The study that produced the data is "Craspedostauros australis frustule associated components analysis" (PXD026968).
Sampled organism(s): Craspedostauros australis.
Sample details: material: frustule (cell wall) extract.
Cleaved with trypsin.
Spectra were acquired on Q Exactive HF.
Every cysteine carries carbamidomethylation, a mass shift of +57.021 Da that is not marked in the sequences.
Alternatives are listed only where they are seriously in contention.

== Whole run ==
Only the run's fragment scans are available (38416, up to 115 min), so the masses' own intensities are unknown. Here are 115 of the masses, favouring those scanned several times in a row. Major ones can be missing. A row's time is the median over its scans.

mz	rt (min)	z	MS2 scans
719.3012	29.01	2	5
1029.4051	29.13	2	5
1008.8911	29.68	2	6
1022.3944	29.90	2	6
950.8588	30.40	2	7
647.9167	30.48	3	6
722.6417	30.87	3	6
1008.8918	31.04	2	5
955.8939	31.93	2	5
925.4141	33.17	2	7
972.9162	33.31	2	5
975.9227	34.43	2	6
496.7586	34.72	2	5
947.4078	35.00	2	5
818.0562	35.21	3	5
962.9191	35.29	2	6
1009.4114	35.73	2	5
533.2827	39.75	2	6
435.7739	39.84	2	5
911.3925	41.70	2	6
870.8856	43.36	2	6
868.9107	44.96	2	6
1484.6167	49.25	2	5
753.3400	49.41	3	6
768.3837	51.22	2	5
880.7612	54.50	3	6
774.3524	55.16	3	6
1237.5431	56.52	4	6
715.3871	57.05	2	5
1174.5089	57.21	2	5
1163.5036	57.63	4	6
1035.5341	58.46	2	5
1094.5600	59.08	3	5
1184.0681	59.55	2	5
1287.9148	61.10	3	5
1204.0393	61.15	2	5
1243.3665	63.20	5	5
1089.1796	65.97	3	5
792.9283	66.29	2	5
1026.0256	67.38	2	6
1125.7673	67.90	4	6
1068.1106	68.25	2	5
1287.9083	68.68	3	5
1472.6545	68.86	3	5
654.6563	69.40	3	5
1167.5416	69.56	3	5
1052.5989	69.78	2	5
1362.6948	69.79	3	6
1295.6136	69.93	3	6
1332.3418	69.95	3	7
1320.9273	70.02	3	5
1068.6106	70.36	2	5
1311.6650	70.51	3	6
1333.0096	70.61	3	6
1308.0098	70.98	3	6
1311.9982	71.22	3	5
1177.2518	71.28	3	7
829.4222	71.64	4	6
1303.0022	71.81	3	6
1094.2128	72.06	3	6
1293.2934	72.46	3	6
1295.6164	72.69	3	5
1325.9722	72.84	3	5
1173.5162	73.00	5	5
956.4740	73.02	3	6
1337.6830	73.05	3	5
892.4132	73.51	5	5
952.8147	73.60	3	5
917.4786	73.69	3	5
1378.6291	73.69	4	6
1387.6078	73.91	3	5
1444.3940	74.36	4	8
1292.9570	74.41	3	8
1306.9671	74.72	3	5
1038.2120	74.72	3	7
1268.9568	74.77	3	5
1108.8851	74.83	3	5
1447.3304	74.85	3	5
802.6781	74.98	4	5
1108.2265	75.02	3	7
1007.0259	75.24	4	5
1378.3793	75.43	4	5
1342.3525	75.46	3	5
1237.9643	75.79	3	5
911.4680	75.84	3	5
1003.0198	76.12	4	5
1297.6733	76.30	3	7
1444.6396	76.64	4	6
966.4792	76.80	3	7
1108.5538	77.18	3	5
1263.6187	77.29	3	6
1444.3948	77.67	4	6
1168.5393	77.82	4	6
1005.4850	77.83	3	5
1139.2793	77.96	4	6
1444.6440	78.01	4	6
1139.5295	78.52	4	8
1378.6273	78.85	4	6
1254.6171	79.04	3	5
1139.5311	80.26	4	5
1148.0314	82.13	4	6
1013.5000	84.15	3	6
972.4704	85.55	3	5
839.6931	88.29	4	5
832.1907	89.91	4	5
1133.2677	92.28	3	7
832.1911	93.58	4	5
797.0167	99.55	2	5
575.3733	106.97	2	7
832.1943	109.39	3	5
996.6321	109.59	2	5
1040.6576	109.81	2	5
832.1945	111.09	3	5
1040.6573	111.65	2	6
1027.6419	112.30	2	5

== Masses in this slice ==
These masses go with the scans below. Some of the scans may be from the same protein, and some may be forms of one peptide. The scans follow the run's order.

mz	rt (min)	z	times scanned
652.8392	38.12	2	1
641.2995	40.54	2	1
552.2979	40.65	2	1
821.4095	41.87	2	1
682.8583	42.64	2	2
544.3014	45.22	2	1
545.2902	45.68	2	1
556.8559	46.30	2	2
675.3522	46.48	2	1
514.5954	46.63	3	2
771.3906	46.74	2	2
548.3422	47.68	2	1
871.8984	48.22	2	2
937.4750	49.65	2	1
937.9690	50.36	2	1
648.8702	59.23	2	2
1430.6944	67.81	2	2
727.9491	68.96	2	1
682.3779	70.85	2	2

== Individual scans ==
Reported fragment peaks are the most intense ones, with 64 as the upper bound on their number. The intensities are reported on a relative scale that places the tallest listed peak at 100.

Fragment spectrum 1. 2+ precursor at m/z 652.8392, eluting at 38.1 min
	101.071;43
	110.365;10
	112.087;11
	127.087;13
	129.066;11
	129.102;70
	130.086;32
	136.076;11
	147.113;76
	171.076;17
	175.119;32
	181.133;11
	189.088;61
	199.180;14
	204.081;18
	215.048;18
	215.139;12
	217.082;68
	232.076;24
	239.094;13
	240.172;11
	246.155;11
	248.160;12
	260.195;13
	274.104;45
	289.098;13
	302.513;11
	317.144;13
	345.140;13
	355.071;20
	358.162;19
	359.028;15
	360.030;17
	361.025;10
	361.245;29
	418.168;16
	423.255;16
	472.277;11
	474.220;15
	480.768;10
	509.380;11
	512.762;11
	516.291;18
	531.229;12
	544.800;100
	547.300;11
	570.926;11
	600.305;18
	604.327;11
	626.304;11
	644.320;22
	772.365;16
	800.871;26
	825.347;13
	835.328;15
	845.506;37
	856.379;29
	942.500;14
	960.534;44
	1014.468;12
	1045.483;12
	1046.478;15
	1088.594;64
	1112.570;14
Shortlist:
* SEGADGGKLETIK (firm, 99%)
From: ABC transporter domain-containing protein (CAUS1442_LOCUS6980, A0A7R9WTB6)
Peak identities:
  101.071 int(GA-CO)
  129.066 int(GA)
  129.102 y1-H2O
  130.086 y1-NH3
  147.113 y1
  189.088 a2
  215.139 int(TI)
  217.082 b2
  260.195 y2
  274.104 b3
  317.144 a4
  345.140 b4
  361.245 y3
  423.255 y8(2+)
  472.277 y4-H2O
  480.768 y9(2+)
  516.291 y10(2+)
  544.800 y11(2+)
  644.320 precursor-NH3(2+)
  845.506 y8
  960.534 y9
  1045.483 b11
  1046.478 b11+i
  1088.594 y11

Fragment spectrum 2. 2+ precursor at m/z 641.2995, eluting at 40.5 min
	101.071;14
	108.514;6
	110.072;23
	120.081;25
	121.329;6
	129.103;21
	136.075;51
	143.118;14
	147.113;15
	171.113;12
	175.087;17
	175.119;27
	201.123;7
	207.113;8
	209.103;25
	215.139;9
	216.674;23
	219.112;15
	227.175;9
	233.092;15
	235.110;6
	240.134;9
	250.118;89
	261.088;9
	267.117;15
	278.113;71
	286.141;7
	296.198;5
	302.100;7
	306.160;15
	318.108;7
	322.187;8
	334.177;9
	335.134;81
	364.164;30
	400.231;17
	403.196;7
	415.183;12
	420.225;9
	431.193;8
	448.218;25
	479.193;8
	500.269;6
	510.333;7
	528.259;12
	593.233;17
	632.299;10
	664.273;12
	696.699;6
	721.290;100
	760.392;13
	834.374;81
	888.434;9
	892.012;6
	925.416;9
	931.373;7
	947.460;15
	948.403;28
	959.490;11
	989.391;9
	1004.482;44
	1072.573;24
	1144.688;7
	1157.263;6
Shortlist:
* NYGLLGANDCGK (firm, 99%)
From: ABC transporter domain-containing protein (CAUS1442_LOCUS6980, A0A7R9WTB6)
Peak identities:
  129.103 y1-H2O
  136.075 imm. Y
  143.118 int(GL-CO)
  147.113 y1
  171.113 int(GL)
  227.175 int(LL)
  250.118 a2
  261.088 b2-NH3
  278.113 b2
  318.108 b3-NH3
  334.177 int(YGL)
  335.134 b3
  364.164 y3
  420.225 a4
  431.193 b4-NH3
  448.218 b4
  479.193 y4
  593.233 y5
  664.273 y6
  721.290 y7
  834.374 y8
  947.460 y9
  1004.482 y10

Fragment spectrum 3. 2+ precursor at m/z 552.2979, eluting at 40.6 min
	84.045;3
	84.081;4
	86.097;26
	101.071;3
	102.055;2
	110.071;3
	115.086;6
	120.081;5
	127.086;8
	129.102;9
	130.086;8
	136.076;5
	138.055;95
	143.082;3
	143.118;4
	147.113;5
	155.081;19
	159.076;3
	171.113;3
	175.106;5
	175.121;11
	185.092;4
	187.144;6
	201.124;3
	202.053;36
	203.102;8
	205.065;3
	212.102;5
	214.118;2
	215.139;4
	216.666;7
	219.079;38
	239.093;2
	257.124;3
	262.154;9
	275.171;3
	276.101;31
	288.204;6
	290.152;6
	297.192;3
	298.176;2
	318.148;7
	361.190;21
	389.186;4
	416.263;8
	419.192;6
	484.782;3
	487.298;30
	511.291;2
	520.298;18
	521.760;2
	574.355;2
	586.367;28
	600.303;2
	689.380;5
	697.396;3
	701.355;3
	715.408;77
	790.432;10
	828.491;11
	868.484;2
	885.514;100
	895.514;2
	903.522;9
Shortlist:
* AM(+15.99)GIEVAQIR (firm, 99%)
From: ABC transporter domain-containing protein (CAUS1442_LOCUS6980, A0A7R9WTB6)
Peak identities:
  84.045 imm. E-H2O
  86.097 imm. L/I
  101.071 imm. Q
  102.055 imm. E
  143.118 int(GI-CO)
  155.081 b2-CH4SO
  171.113 int(GI)
  175.121 y1
  205.065 int(M(+15.99)G)
  212.102 b3-CH4SO
  219.079 b2
  276.101 b3
  288.204 y2
  318.148 int(M(+15.99)GI)
  361.190 a4
  389.186 b4
  416.263 y3
  487.298 y4
  520.298 precursor-CH4SO(2+)
  586.367 y5
  697.396 y6-H2O
  715.408 y6
  828.491 y7
  868.484 y8-NH3
  885.514 y8

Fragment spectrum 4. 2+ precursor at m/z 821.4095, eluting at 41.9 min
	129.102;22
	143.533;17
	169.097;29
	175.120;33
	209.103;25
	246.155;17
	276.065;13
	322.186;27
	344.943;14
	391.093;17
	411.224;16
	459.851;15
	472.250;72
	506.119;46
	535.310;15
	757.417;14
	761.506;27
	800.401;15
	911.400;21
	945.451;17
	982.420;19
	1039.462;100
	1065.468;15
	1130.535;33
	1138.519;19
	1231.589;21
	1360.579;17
Shortlist:
* PALETNASSIADPEAR (good, 90%)
From: ABC transporter domain-containing protein (CAUS1442_LOCUS6980, A0A7R9WTB6)
Peak identities:
  169.097 b2
  175.120 y1
  246.155 y2
  411.224 b4
  472.250 y4
  945.451 y9
  1130.535 y11
  1231.589 y12

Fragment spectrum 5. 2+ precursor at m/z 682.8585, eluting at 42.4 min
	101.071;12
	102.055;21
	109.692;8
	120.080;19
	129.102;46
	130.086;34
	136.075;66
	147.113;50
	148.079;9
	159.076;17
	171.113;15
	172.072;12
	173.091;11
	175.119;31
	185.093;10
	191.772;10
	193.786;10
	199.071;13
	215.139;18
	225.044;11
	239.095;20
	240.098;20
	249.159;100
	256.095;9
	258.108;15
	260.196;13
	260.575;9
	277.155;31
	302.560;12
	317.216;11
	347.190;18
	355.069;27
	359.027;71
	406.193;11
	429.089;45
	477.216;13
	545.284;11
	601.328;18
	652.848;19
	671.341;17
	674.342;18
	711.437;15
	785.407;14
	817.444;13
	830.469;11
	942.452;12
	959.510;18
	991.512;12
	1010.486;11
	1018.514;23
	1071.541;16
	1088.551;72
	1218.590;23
Shortlist:
* YIEEVRVEAEK (good, 95%)
From: ABC transporter domain-containing protein (CAUS1442_LOCUS6980, A0A7R9WTB6)
Peak identities:
  102.055 imm. E
  129.102 y1-H2O
  130.086 y1-NH3
  136.075 imm. Y
  147.113 y1
  249.159 a2
  277.155 b2
  347.190 y3
  406.193 b3
  545.284 b9(2+)
  601.328 y10(2+)
  674.342 precursor-NH3(2+)
  830.469 y7
  959.510 y8
  1018.514 b8
  1071.541 b9-H2O
  1088.551 y9
  1218.590 b10

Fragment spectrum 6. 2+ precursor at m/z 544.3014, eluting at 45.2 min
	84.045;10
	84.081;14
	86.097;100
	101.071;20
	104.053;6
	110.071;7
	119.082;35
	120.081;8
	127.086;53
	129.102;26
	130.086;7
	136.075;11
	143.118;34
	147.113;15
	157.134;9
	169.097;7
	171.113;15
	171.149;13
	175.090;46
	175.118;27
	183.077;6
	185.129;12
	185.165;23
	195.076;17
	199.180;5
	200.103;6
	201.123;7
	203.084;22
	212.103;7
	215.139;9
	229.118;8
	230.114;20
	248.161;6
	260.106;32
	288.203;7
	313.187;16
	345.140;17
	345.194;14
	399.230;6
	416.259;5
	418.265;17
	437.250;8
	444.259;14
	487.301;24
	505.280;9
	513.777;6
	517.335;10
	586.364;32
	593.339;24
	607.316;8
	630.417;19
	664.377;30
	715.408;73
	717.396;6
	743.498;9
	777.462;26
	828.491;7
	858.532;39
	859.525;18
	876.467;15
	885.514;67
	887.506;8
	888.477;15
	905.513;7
Relative to scan 3, this peptide measures about 15.99 Da lighter. Recurring here: that scan's y1, y2, y3, y4, y5, y6, y7 and y8. Moved by the same mass: scan 3's b2 to 203.084, b3 to 260.106.
Shortlist:
* AMGIEVAQIR (firm, 99%)
From: ABC transporter domain-containing protein (CAUS1442_LOCUS6980, A0A7R9WTB6)
Peak identities:
  84.045 imm. E-H2O
  86.097 imm. L/I
  101.071 imm. Q
  104.053 imm. M
  175.090 a2
  175.118 y1
  203.084 b2
  260.106 b3
  288.203 y2
  313.187 int(AQI)
  399.230 y3-NH3
  416.259 y3
  487.301 y4
  586.364 y5
  715.408 y6
  828.491 y7
  885.514 y8

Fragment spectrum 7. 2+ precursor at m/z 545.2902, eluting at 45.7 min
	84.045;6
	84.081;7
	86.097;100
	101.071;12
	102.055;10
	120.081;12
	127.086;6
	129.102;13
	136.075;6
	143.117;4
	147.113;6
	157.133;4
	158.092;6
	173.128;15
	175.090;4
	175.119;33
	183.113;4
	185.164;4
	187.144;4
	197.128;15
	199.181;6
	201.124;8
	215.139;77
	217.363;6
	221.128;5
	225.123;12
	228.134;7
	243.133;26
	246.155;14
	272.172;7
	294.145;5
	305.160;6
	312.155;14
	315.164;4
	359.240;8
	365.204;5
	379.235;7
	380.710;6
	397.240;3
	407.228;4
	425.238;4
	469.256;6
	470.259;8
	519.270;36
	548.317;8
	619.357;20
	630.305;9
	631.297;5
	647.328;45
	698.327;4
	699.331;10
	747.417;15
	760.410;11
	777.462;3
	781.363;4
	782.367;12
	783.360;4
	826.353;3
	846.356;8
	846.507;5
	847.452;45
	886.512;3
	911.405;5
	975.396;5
Shortlist:
* ELSLQCIAR (firm, 99%)
From: ABC transporter domain-containing protein (CAUS1442_LOCUS6980, A0A7R9WTB6)
Peak identities:
  84.045 imm. E-H2O
  86.097 imm. L/I
  101.071 imm. Q
  102.055 a1
  158.092 y1-NH3
  173.128 int(LS-CO)
  175.119 y1
  183.113 int(LS-H2O)
  201.124 int(LS)
  215.139 a2
  225.123 b2-H2O
  243.133 b2
  246.155 y2
  312.155 b3-H2O
  359.240 y3
  380.710 y6(2+)
  425.238 b4-H2O
  519.270 y4
  630.305 y5-NH3
  647.328 y5
  760.410 y6
  847.452 y7

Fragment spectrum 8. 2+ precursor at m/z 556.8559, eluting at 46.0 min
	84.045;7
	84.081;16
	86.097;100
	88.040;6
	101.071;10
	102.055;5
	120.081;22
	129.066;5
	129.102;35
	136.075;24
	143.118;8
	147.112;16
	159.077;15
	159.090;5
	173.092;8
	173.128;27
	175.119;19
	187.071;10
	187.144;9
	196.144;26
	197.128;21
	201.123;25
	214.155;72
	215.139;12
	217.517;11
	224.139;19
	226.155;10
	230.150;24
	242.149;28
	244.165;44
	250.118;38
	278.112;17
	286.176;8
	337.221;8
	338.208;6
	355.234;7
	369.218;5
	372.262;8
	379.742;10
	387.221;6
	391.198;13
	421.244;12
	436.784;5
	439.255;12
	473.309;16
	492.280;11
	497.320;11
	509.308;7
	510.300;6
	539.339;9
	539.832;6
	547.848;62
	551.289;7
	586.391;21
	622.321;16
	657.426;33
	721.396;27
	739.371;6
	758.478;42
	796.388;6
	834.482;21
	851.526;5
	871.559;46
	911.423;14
Shortlist:
* QILTAITKPK (firm, 99%)
From: ABC transporter domain-containing protein (CAUS1442_LOCUS6980, A0A7R9WTB6)
Peak identities:
  84.045 imm. Q-NH3
  84.081 imm. K-NH3
  86.097 imm. L/I
  101.071 a1
  129.102 y1-H2O
  147.112 y1
  173.092 int(TA)
  187.144 int(LT-CO)
  197.128 int(LT-H2O)
  214.155 a2
  215.139 int(LT)
  224.139 b2-H2O
  226.155 y2-H2O
  230.150 int(TK)
  242.149 b2
  244.165 y2
  286.176 int(LTA)
  337.221 b3-H2O
  338.208 b3-NH3
  355.234 b3
  372.262 y3
  379.742 y7(2+)
  387.221 int(TAIT)
  439.255 b4-NH3
  473.309 y4
  509.308 b5-H2O
  547.848 precursor-H2O(2+)
  586.391 y5
  657.426 y6
  758.478 y7
  851.526 b8-H2O
  871.559 y8

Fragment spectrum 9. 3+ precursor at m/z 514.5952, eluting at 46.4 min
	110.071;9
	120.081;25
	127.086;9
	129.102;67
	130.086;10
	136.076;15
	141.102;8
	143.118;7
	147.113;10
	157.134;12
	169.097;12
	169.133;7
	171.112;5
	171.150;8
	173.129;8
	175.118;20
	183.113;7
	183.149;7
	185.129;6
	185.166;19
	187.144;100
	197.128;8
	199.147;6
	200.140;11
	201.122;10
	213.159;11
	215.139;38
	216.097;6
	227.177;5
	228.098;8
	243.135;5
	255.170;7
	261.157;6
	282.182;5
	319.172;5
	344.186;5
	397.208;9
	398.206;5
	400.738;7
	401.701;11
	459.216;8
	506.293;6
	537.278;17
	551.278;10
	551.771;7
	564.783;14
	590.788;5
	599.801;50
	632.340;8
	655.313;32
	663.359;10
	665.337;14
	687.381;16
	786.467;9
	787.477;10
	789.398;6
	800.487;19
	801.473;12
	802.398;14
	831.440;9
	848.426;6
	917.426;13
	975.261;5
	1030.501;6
Shortlist:
* TLEPALDHQFASGR (firm, 99%)
From: 40S ribosomal protein S8 (CAUS1442_LOCUS1230, A0A7R9WM72)
Peak identities:
  110.071 imm. H
  120.081 imm. F
  141.102 int(PA-CO)
  157.134 int(AL-CO)
  169.097 int(PA)
  175.118 y1
  185.129 int(AL)
  187.144 a2
  197.128 b2-H2O
  215.139 b2
  216.097 int(ASG)
  243.135 int(LE)
  282.182 int(PAL)
  319.172 y3
  344.186 b3
  397.208 int(PALD)
  401.701 y7(2+)
  459.216 y8(2+)
  537.278 y5
  551.278 y10(2+)
  590.788 y11-H2O(2+)
  599.801 y11(2+)
  655.313 y12-H2O(2+)
  665.337 y6
  802.398 y7
  917.426 y8
  1030.501 y9

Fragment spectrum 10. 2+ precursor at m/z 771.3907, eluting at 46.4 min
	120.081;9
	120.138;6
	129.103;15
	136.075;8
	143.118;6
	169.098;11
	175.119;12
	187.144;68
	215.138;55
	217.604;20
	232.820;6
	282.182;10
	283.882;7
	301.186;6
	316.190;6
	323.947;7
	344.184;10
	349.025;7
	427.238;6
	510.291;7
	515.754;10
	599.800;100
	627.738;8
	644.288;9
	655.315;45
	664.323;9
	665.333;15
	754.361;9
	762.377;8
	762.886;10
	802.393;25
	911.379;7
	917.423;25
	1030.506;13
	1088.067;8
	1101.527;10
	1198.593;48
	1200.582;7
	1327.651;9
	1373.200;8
The same neutral mass as scan 9, at another charge and at about the same time. Recurring here: scan 9's b2, b3, y1, y6, y7, y8, y9 and y11(2+).
Shortlist:
* TLEPALDHQFASGR (firm, 99%)
From: 40S ribosomal protein S8 (CAUS1442_LOCUS1230, A0A7R9WM72)
Peak identities:
  120.081 imm. F
  169.098 int(PA)
  175.119 y1
  187.144 a2
  215.138 b2
  282.182 int(PAL)
  316.190 a3
  344.184 b3
  515.754 y9(2+)
  599.800 y11(2+)
  655.315 y12-H2O(2+)
  664.323 y12(2+)
  665.333 y6
  762.377 precursor-H2O(2+)
  762.886 precursor-NH3(2+)
  802.393 y7
  917.423 y8
  1030.506 y9
  1101.527 y10
  1198.593 y11
  1327.651 y12

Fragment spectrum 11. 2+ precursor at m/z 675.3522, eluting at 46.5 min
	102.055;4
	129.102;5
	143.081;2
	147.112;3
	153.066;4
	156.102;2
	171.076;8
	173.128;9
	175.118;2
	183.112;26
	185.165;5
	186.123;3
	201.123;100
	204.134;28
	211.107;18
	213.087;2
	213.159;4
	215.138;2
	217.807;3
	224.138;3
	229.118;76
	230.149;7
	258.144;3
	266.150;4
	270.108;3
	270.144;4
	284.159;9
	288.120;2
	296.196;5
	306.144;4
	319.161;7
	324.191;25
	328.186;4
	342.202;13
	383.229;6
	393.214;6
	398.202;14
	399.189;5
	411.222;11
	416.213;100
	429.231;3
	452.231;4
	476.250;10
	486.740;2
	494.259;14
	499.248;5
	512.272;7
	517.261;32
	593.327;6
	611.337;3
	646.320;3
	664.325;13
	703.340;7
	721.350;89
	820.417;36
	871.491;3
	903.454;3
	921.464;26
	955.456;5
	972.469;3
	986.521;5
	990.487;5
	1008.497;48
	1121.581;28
Shortlist:
* EVLSTVGFTPDGK (firm, 99%)
From: ABC transporter domain-containing protein (CAUS1442_LOCUS6980, A0A7R9WTB6)
Peak identities:
  102.055 a1
  129.102 y1-H2O
  147.112 y1
  185.165 int(VL-CO)
  186.123 y2-H2O
  201.123 a2
  204.134 y2
  211.107 b2-H2O
  213.087 int(PD)
  213.159 int(VL)
  229.118 b2
  258.144 int(TVG)
  270.108 int(PDG)
  306.144 int(GFT)
  319.161 y3
  324.191 b3-H2O
  342.202 b3
  398.202 y4-H2O
  399.189 y4-NH3
  411.222 b4-H2O
  416.213 y4
  429.231 b4
  452.231 y9-H2O(2+)
  499.248 y5-H2O
  512.272 b5-H2O
  517.261 y5
  611.337 b6-H2O
  646.320 y6-H2O
  664.325 y6
  703.340 y7-H2O
  721.350 y7
  820.417 y8
  903.454 y9-H2O
  921.464 y9
  990.487 y10-H2O
  1008.497 y10
  1121.581 y11

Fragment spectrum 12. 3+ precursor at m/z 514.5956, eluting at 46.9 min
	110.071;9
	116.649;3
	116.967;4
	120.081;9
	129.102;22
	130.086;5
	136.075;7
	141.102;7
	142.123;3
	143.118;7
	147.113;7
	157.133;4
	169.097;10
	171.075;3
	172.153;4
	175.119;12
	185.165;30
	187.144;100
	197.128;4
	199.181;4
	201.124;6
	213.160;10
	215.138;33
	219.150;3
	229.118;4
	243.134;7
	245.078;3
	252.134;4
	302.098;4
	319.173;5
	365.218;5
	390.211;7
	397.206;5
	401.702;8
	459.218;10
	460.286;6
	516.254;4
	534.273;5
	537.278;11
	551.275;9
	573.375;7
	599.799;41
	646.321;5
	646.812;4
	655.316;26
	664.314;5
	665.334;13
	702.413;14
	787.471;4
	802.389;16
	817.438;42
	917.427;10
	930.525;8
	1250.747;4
The same precursor as scan 9. The peaks in common include that scan's y5, y6, y7, y7(2+), y8, y8(2+), y10(2+) and y11(2+).
Shortlist:
* TLEPALDHQFASGR (firm, 99%)
From: 40S ribosomal protein S8 (CAUS1442_LOCUS1230, A0A7R9WM72)
Peak identities:
  110.071 imm. H
  120.081 imm. F
  141.102 int(PA-CO)
  169.097 int(PA)
  175.119 y1
  187.144 a2
  197.128 b2-H2O
  201.124 int(LD-CO)
  215.138 b2
  229.118 int(LD)
  243.134 int(LE)
  319.173 y3
  390.211 y4
  397.206 int(PALD)
  401.702 y7(2+)
  459.218 y8(2+)
  537.278 y5
  551.275 y10(2+)
  599.799 y11(2+)
  646.812 b12-H2O(2+)
  655.316 y12-H2O(2+)
  664.314 y12(2+)
  665.334 y6
  802.389 y7
  917.427 y8

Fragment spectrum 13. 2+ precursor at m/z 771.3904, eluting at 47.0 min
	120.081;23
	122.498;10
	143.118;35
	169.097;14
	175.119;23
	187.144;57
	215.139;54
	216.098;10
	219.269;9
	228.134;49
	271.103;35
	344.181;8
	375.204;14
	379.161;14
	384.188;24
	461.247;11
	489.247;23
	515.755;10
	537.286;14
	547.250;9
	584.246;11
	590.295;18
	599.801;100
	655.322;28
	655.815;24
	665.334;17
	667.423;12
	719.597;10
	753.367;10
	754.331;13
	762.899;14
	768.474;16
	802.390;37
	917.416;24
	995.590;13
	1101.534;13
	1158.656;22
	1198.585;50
The same precursor as scan 10. The peaks in common include scan 10's y1, y6, y7, y8, y9(2+), y10, y11 and y11(2+).
Shortlist:
* TLEPALDHQFASGR (firm, 99%)
From: 40S ribosomal protein S8 (CAUS1442_LOCUS1230, A0A7R9WM72)
Peak identities:
  120.081 imm. F
  169.097 int(PA)
  175.119 y1
  187.144 a2
  215.139 b2
  216.098 int(ASG)
  344.181 b3
  515.755 y9(2+)
  537.286 y5
  599.801 y11(2+)
  655.322 y12-H2O(2+)
  655.815 b12(2+)
  665.334 y6
  802.390 y7
  917.416 y8
  1101.534 y10
  1198.585 y11

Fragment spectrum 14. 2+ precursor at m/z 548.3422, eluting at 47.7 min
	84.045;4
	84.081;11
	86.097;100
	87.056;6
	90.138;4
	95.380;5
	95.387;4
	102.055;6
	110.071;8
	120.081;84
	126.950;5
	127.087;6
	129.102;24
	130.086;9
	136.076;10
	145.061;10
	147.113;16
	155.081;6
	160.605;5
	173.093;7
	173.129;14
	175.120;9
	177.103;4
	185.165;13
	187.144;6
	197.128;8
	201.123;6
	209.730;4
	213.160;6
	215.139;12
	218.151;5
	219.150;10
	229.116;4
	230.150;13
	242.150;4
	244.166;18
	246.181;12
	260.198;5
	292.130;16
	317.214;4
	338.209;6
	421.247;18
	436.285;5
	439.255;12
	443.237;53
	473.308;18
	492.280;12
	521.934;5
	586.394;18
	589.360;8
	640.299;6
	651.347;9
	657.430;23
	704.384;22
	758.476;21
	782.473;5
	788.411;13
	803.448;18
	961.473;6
Against scan 8, the neutral mass is about 17.03 Da lighter. Recurring here: scan 8's y1, y2, y4, y5, y6 and y7. Shifted by that mass: that scan's b3 to 338.209.
Shortlist:
* (-17.03)-QILTAITKPK (firm, 99%)
From: ABC transporter domain-containing protein (CAUS1442_LOCUS6980, A0A7R9WTB6)
Peak identities:
  84.045 a1
  84.081 imm. K-NH3
  86.097 imm. L/I
  129.102 y1-H2O
  130.086 y1-NH3
  147.113 y1
  197.128 a2
  244.166 y2
  338.209 b3
  421.247 b4-H2O
  436.285 y8(2+)
  439.255 b4
  473.308 y4
  492.280 b5-H2O
  586.394 y5
  657.430 y6
  758.476 y7

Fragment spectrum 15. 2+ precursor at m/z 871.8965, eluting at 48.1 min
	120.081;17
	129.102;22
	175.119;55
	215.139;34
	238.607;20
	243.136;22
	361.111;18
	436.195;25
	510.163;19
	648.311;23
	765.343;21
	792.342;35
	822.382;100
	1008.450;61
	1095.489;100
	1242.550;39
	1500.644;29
Shortlist:
* LESGNFSWGTEVCTR (firm, 99%)
From: 40S ribosomal protein S8 (CAUS1442_LOCUS1230, A0A7R9WM72)
Peak identities:
  120.081 imm. F
  175.119 y1
  215.139 a2
  243.136 b2
  436.195 y3
  648.311 b6
  765.343 y6
  822.382 y7
  1008.450 y8
  1095.489 y9
  1242.550 y10
  1500.644 y13

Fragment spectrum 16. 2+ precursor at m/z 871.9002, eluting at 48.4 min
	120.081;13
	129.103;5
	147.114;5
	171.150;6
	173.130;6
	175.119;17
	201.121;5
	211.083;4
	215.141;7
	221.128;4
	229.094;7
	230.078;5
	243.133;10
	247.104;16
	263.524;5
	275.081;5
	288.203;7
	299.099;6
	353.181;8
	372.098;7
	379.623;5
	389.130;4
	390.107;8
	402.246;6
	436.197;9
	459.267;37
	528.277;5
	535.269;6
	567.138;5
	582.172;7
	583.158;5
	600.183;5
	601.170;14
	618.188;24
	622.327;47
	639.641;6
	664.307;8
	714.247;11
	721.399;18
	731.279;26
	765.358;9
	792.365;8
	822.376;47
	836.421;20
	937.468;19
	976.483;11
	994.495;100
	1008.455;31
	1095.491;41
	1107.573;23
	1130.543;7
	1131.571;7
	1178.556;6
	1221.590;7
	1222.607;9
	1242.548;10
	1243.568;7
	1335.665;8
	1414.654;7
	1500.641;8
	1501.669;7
The same precursor as scan 15 and at about the same time. Recurring here: that scan's y1, y3, y6, y7, y8, y9, y10 and y13.
Shortlist:
* LESGNFSWGTEVCTR (good, 90%)
From: 40S ribosomal protein S8 (CAUS1442_LOCUS1230, A0A7R9WM72)
Peak identities:
  120.081 imm. F
  175.119 y1
  215.141 a2
  243.133 b2
  436.197 y3
  535.269 y4
  664.307 y5
  765.358 y6
  822.376 y7
  1008.455 y8
  1095.491 y9
  1242.548 y10
  1500.641 y13

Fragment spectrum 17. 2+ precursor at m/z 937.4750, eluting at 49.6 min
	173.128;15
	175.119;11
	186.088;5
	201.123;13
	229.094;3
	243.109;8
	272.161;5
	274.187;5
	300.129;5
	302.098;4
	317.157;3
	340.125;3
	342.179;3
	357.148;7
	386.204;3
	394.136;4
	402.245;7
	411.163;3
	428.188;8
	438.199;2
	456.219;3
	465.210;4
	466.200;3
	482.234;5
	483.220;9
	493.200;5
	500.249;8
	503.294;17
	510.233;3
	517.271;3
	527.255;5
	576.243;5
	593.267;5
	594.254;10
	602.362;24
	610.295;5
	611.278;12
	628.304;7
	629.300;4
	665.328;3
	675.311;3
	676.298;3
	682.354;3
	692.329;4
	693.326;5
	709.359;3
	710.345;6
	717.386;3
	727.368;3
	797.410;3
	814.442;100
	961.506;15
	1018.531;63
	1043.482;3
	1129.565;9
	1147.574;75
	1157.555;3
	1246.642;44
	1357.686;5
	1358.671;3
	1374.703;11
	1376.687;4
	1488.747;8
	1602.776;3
Shortlist:
* SIANNQVEGFPDVTQVR (firm, 99%)
From: ABC transporter domain-containing protein (CAUS1442_LOCUS6980, A0A7R9WTB6)
Peak identities:
  173.128 a2
  175.119 y1
  186.088 int(AN)
  201.123 b2
  229.094 int(NN)
  243.109 int(NQ)
  272.161 b3
  274.187 y2
  300.129 int(ANN)
  342.179 int(NQV)
  357.148 int(NNQ)
  386.204 b4
  402.245 y3
  428.188 int(ANNQ)
  456.219 int(NNQV)
  482.234 b5-H2O
  483.220 b5-NH3
  500.249 b5
  503.294 y4
  602.362 y5
  610.295 b6-H2O
  611.278 b6-NH3
  628.304 b6
  709.359 b7-H2O
  710.345 b7-NH3
  717.386 y6
  727.368 b7
  797.410 y7-NH3
  814.442 y7
  961.506 y8
  1018.531 y9
  1043.482 b10-NH3
  1129.565 y10-H2O
  1147.574 y10
  1157.555 b11
  1246.642 y11
  1357.686 y12-NH3
  1374.703 y12
  1488.747 y13
  1602.776 y14

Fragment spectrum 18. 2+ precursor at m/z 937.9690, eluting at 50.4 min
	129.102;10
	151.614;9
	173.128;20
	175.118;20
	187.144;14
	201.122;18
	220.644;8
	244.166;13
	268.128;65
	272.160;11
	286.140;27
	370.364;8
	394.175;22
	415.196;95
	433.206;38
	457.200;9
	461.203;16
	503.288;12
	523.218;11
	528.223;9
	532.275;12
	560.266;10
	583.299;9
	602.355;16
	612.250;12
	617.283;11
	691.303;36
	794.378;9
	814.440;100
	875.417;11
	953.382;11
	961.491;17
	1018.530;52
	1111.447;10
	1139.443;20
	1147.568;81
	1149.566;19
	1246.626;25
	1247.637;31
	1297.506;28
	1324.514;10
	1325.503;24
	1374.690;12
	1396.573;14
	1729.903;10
Against scan 17, this peptide measures about 0.99 Da heavier. Shared peaks include that scan's y4, y5, y7, y8, y9, y10, y11 and y12.
Shortlist:
* SIAN(+0.98)NQVEGFPDVTQVR (tentative, 60%)
* SIANN(+0.98)QVEGFPDVTQVR (speculative, 30%)
From: ABC transporter domain-containing protein (CAUS1442_LOCUS6980, A0A7R9WTB6)
Peak identities (top candidate):
  173.128 a2
  175.118 y1
  201.122 b2
  244.166 a3
  268.128 int(VEG-H2O)
  272.160 b3
  286.140 int(VEG)
  433.206 int(VEGF)
  457.200 int(N(+0.98)NQV)
  503.288 y4
  602.355 y5
  612.250 b6-NH3
  814.440 y7
  961.491 y8
  1018.530 y9
  1147.568 y10
  1246.626 y11
  1247.637 y11+i
  1374.690 y12

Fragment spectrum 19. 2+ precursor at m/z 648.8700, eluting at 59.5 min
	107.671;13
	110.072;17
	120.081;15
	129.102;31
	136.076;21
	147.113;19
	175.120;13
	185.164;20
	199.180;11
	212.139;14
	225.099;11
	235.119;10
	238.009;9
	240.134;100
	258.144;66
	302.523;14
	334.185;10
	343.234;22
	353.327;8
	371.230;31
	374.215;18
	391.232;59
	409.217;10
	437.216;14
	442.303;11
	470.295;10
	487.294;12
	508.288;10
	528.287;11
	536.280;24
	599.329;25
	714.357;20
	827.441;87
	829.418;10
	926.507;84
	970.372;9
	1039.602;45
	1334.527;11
Shortlist:
* GSIIVIDAHPFK (firm, 99%)
From: 40S ribosomal protein S8 (CAUS1442_LOCUS1230, A0A7R9WM72)
Peak identities:
  110.072 imm. H
  120.081 imm. F
  129.102 y1-H2O
  147.113 y1
  235.119 int(HP)
  240.134 b3-H2O
  258.144 b3
  343.234 a4
  371.230 b4
  391.232 y3
  437.216 int(IDAH)
  442.303 a5
  470.295 b5
  528.287 y4
  599.329 y5
  714.357 y6
  827.441 y7
  926.507 y8
  1039.602 y9

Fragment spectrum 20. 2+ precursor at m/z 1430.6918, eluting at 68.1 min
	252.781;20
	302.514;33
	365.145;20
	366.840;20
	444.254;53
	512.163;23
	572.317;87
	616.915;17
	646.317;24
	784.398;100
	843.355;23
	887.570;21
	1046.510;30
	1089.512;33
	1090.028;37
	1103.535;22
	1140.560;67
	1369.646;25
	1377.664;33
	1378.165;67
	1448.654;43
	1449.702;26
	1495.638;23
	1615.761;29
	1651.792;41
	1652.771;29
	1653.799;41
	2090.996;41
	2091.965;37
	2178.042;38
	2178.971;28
Shortlist: no peptide assigned

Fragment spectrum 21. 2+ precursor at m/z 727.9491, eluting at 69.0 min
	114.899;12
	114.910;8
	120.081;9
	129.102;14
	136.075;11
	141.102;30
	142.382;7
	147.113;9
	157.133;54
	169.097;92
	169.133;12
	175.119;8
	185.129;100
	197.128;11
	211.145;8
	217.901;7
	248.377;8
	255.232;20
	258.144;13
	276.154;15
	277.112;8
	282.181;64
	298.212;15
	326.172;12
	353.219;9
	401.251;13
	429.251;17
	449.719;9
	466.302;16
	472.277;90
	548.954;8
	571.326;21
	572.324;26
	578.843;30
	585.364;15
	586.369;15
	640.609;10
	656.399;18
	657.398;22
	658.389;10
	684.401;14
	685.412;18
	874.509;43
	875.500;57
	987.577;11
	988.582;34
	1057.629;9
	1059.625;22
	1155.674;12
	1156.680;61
Shortlist:
* ALLPALFAALPVEK isolated at M+2 (firm, 99%)
From: ABC transporter domain-containing protein (CAUS1442_LOCUS6980, A0A7R9WTB6)
Peak identities:
  120.081 imm. F
  129.102 y1-H2O
  147.113 y1
  157.133 a2
  185.129 b2
  258.144 y2-H2O
  276.154 y2
  282.181 int(LPA)
  298.212 b3
  326.172 int(PVE)
  353.219 int(AALP)
  429.251 int(PALF)
  466.302 b5
  472.277 y4
  571.326 int(PALFAA)
  572.324 int(PALFAA)+i
  585.364 y5
  586.369 y5+i
  656.399 y6
  657.398 y6+i
  874.509 y8
  987.577 y9
  988.582 y9+i
  1155.674 y11
  1156.680 y11+i

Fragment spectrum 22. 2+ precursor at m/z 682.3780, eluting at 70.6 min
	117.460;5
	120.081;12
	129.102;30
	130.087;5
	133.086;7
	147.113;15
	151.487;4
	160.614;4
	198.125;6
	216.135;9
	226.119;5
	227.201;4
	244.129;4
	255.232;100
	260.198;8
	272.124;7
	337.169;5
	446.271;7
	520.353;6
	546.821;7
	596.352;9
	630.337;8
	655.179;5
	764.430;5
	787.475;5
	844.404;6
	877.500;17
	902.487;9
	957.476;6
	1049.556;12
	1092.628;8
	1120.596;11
Shortlist:
* GDVSKLEDLFLK (firm, 99%)
From: ABC transporter domain-containing protein (CAUS1442_LOCUS6980, A0A7R9WTB6)
Peak identities:
  120.081 imm. F
  129.102 y1-H2O
  130.087 y1-NH3
  147.113 y1
  244.129 a3
  260.198 y2
  272.124 b3
  520.353 y4
  546.821 y9(2+)
  596.352 y10(2+)
  764.430 y6
  844.404 b8
  877.500 y7
  957.476 b9
  1092.628 y9

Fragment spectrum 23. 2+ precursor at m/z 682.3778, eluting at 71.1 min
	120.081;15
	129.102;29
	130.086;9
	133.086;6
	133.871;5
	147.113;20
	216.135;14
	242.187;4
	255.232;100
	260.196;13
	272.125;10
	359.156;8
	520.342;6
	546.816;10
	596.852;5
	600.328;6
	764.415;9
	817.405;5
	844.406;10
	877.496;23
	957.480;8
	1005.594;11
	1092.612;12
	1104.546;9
Same precursor as scan 22. Shared peaks include scan 22's b9, y1, y2, y4, y6, y7, y9 and y9(2+).
Shortlist:
* GDVSKLEDLFLK (firm, 99%)
From: ABC transporter domain-containing protein (CAUS1442_LOCUS6980, A0A7R9WTB6)
Peak identities:
  120.081 imm. F
  129.102 y1-H2O
  130.086 y1-NH3
  147.113 y1
  216.135 int(SK)
  242.187 y2-H2O
  260.196 y2
  272.125 b3
  359.156 b4
  520.342 y4
  546.816 y9(2+)
  600.328 b6
  764.415 y6
  844.406 b8
  877.496 y7
  957.480 b9
  1005.594 y8
  1092.612 y9
  1104.546 b10

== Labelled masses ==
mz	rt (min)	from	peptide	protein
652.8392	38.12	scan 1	SEGADGGKLETIK	ABC transporter domain-containing protein (A0A7R9WTB6)
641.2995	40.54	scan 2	NYGLLGANDCGK	ABC transporter domain-containing protein (A0A7R9WTB6)
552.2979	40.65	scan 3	AM(+15.99)GIEVAQIR	ABC transporter domain-containing protein (A0A7R9WTB6)
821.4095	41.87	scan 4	PALETNASSIADPEAR	ABC transporter domain-containing protein (A0A7R9WTB6)
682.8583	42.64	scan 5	YIEEVRVEAEK	ABC transporter domain-containing protein (A0A7R9WTB6)
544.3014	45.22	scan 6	AMGIEVAQIR	ABC transporter domain-containing protein (A0A7R9WTB6)
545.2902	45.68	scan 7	ELSLQCIAR	ABC transporter domain-containing protein (A0A7R9WTB6)
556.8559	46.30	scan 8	QILTAITKPK	ABC transporter domain-containing protein (A0A7R9WTB6)
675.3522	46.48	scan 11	EVLSTVGFTPDGK	ABC transporter domain-containing protein (A0A7R9WTB6)
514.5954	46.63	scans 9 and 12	TLEPALDHQFASGR	40S ribosomal protein S8 (A0A7R9WM72)
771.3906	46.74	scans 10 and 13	TLEPALDHQFASGR	40S ribosomal protein S8 (A0A7R9WM72)
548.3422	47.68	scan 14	(-17.03)-QILTAITKPK	ABC transporter domain-containing protein (A0A7R9WTB6)
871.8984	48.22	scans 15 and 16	LESGNFSWGTEVCTR	40S ribosomal protein S8 (A0A7R9WM72)
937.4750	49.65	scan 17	SIANNQVEGFPDVTQVR	ABC transporter domain-containing protein (A0A7R9WTB6)
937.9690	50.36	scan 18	SIAN(+0.98)NQVEGFPDVTQVR (uncertain)	ABC transporter domain-containing protein (A0A7R9WTB6)
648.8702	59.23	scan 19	GSIIVIDAHPFK	40S ribosomal protein S8 (A0A7R9WM72)
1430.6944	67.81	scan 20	unknown	-
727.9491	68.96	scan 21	ALLPALFAALPVEK isolated at M+2	ABC transporter domain-containing protein (A0A7R9WTB6)
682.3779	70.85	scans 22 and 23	GDVSKLEDLFLK	ABC transporter domain-containing protein (A0A7R9WTB6)

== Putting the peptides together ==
- Scans 1, 2, 3, 4, 5, 6, 7, 8, 11, 14, 17, 18, 21, 22 and 23: 11 peptides of ABC transporter domain-containing protein (CAUS1442_LOCUS6980, A0A7R9WTB6). These scans cover residues 31-44, 50-58, 115-124, 195-210, 235-246, 250-262, 302-312, 356-367, 373-389 and 418-440 of its 468 residues.
- Scans 9, 10, 12, 13, 15, 16 and 19: 3 peptides of 40S ribosomal protein S8 (CAUS1442_LOCUS1230, A0A7R9WM72). These scans cover residues 60-74, 99-110 and 155-168 of its 203 residues.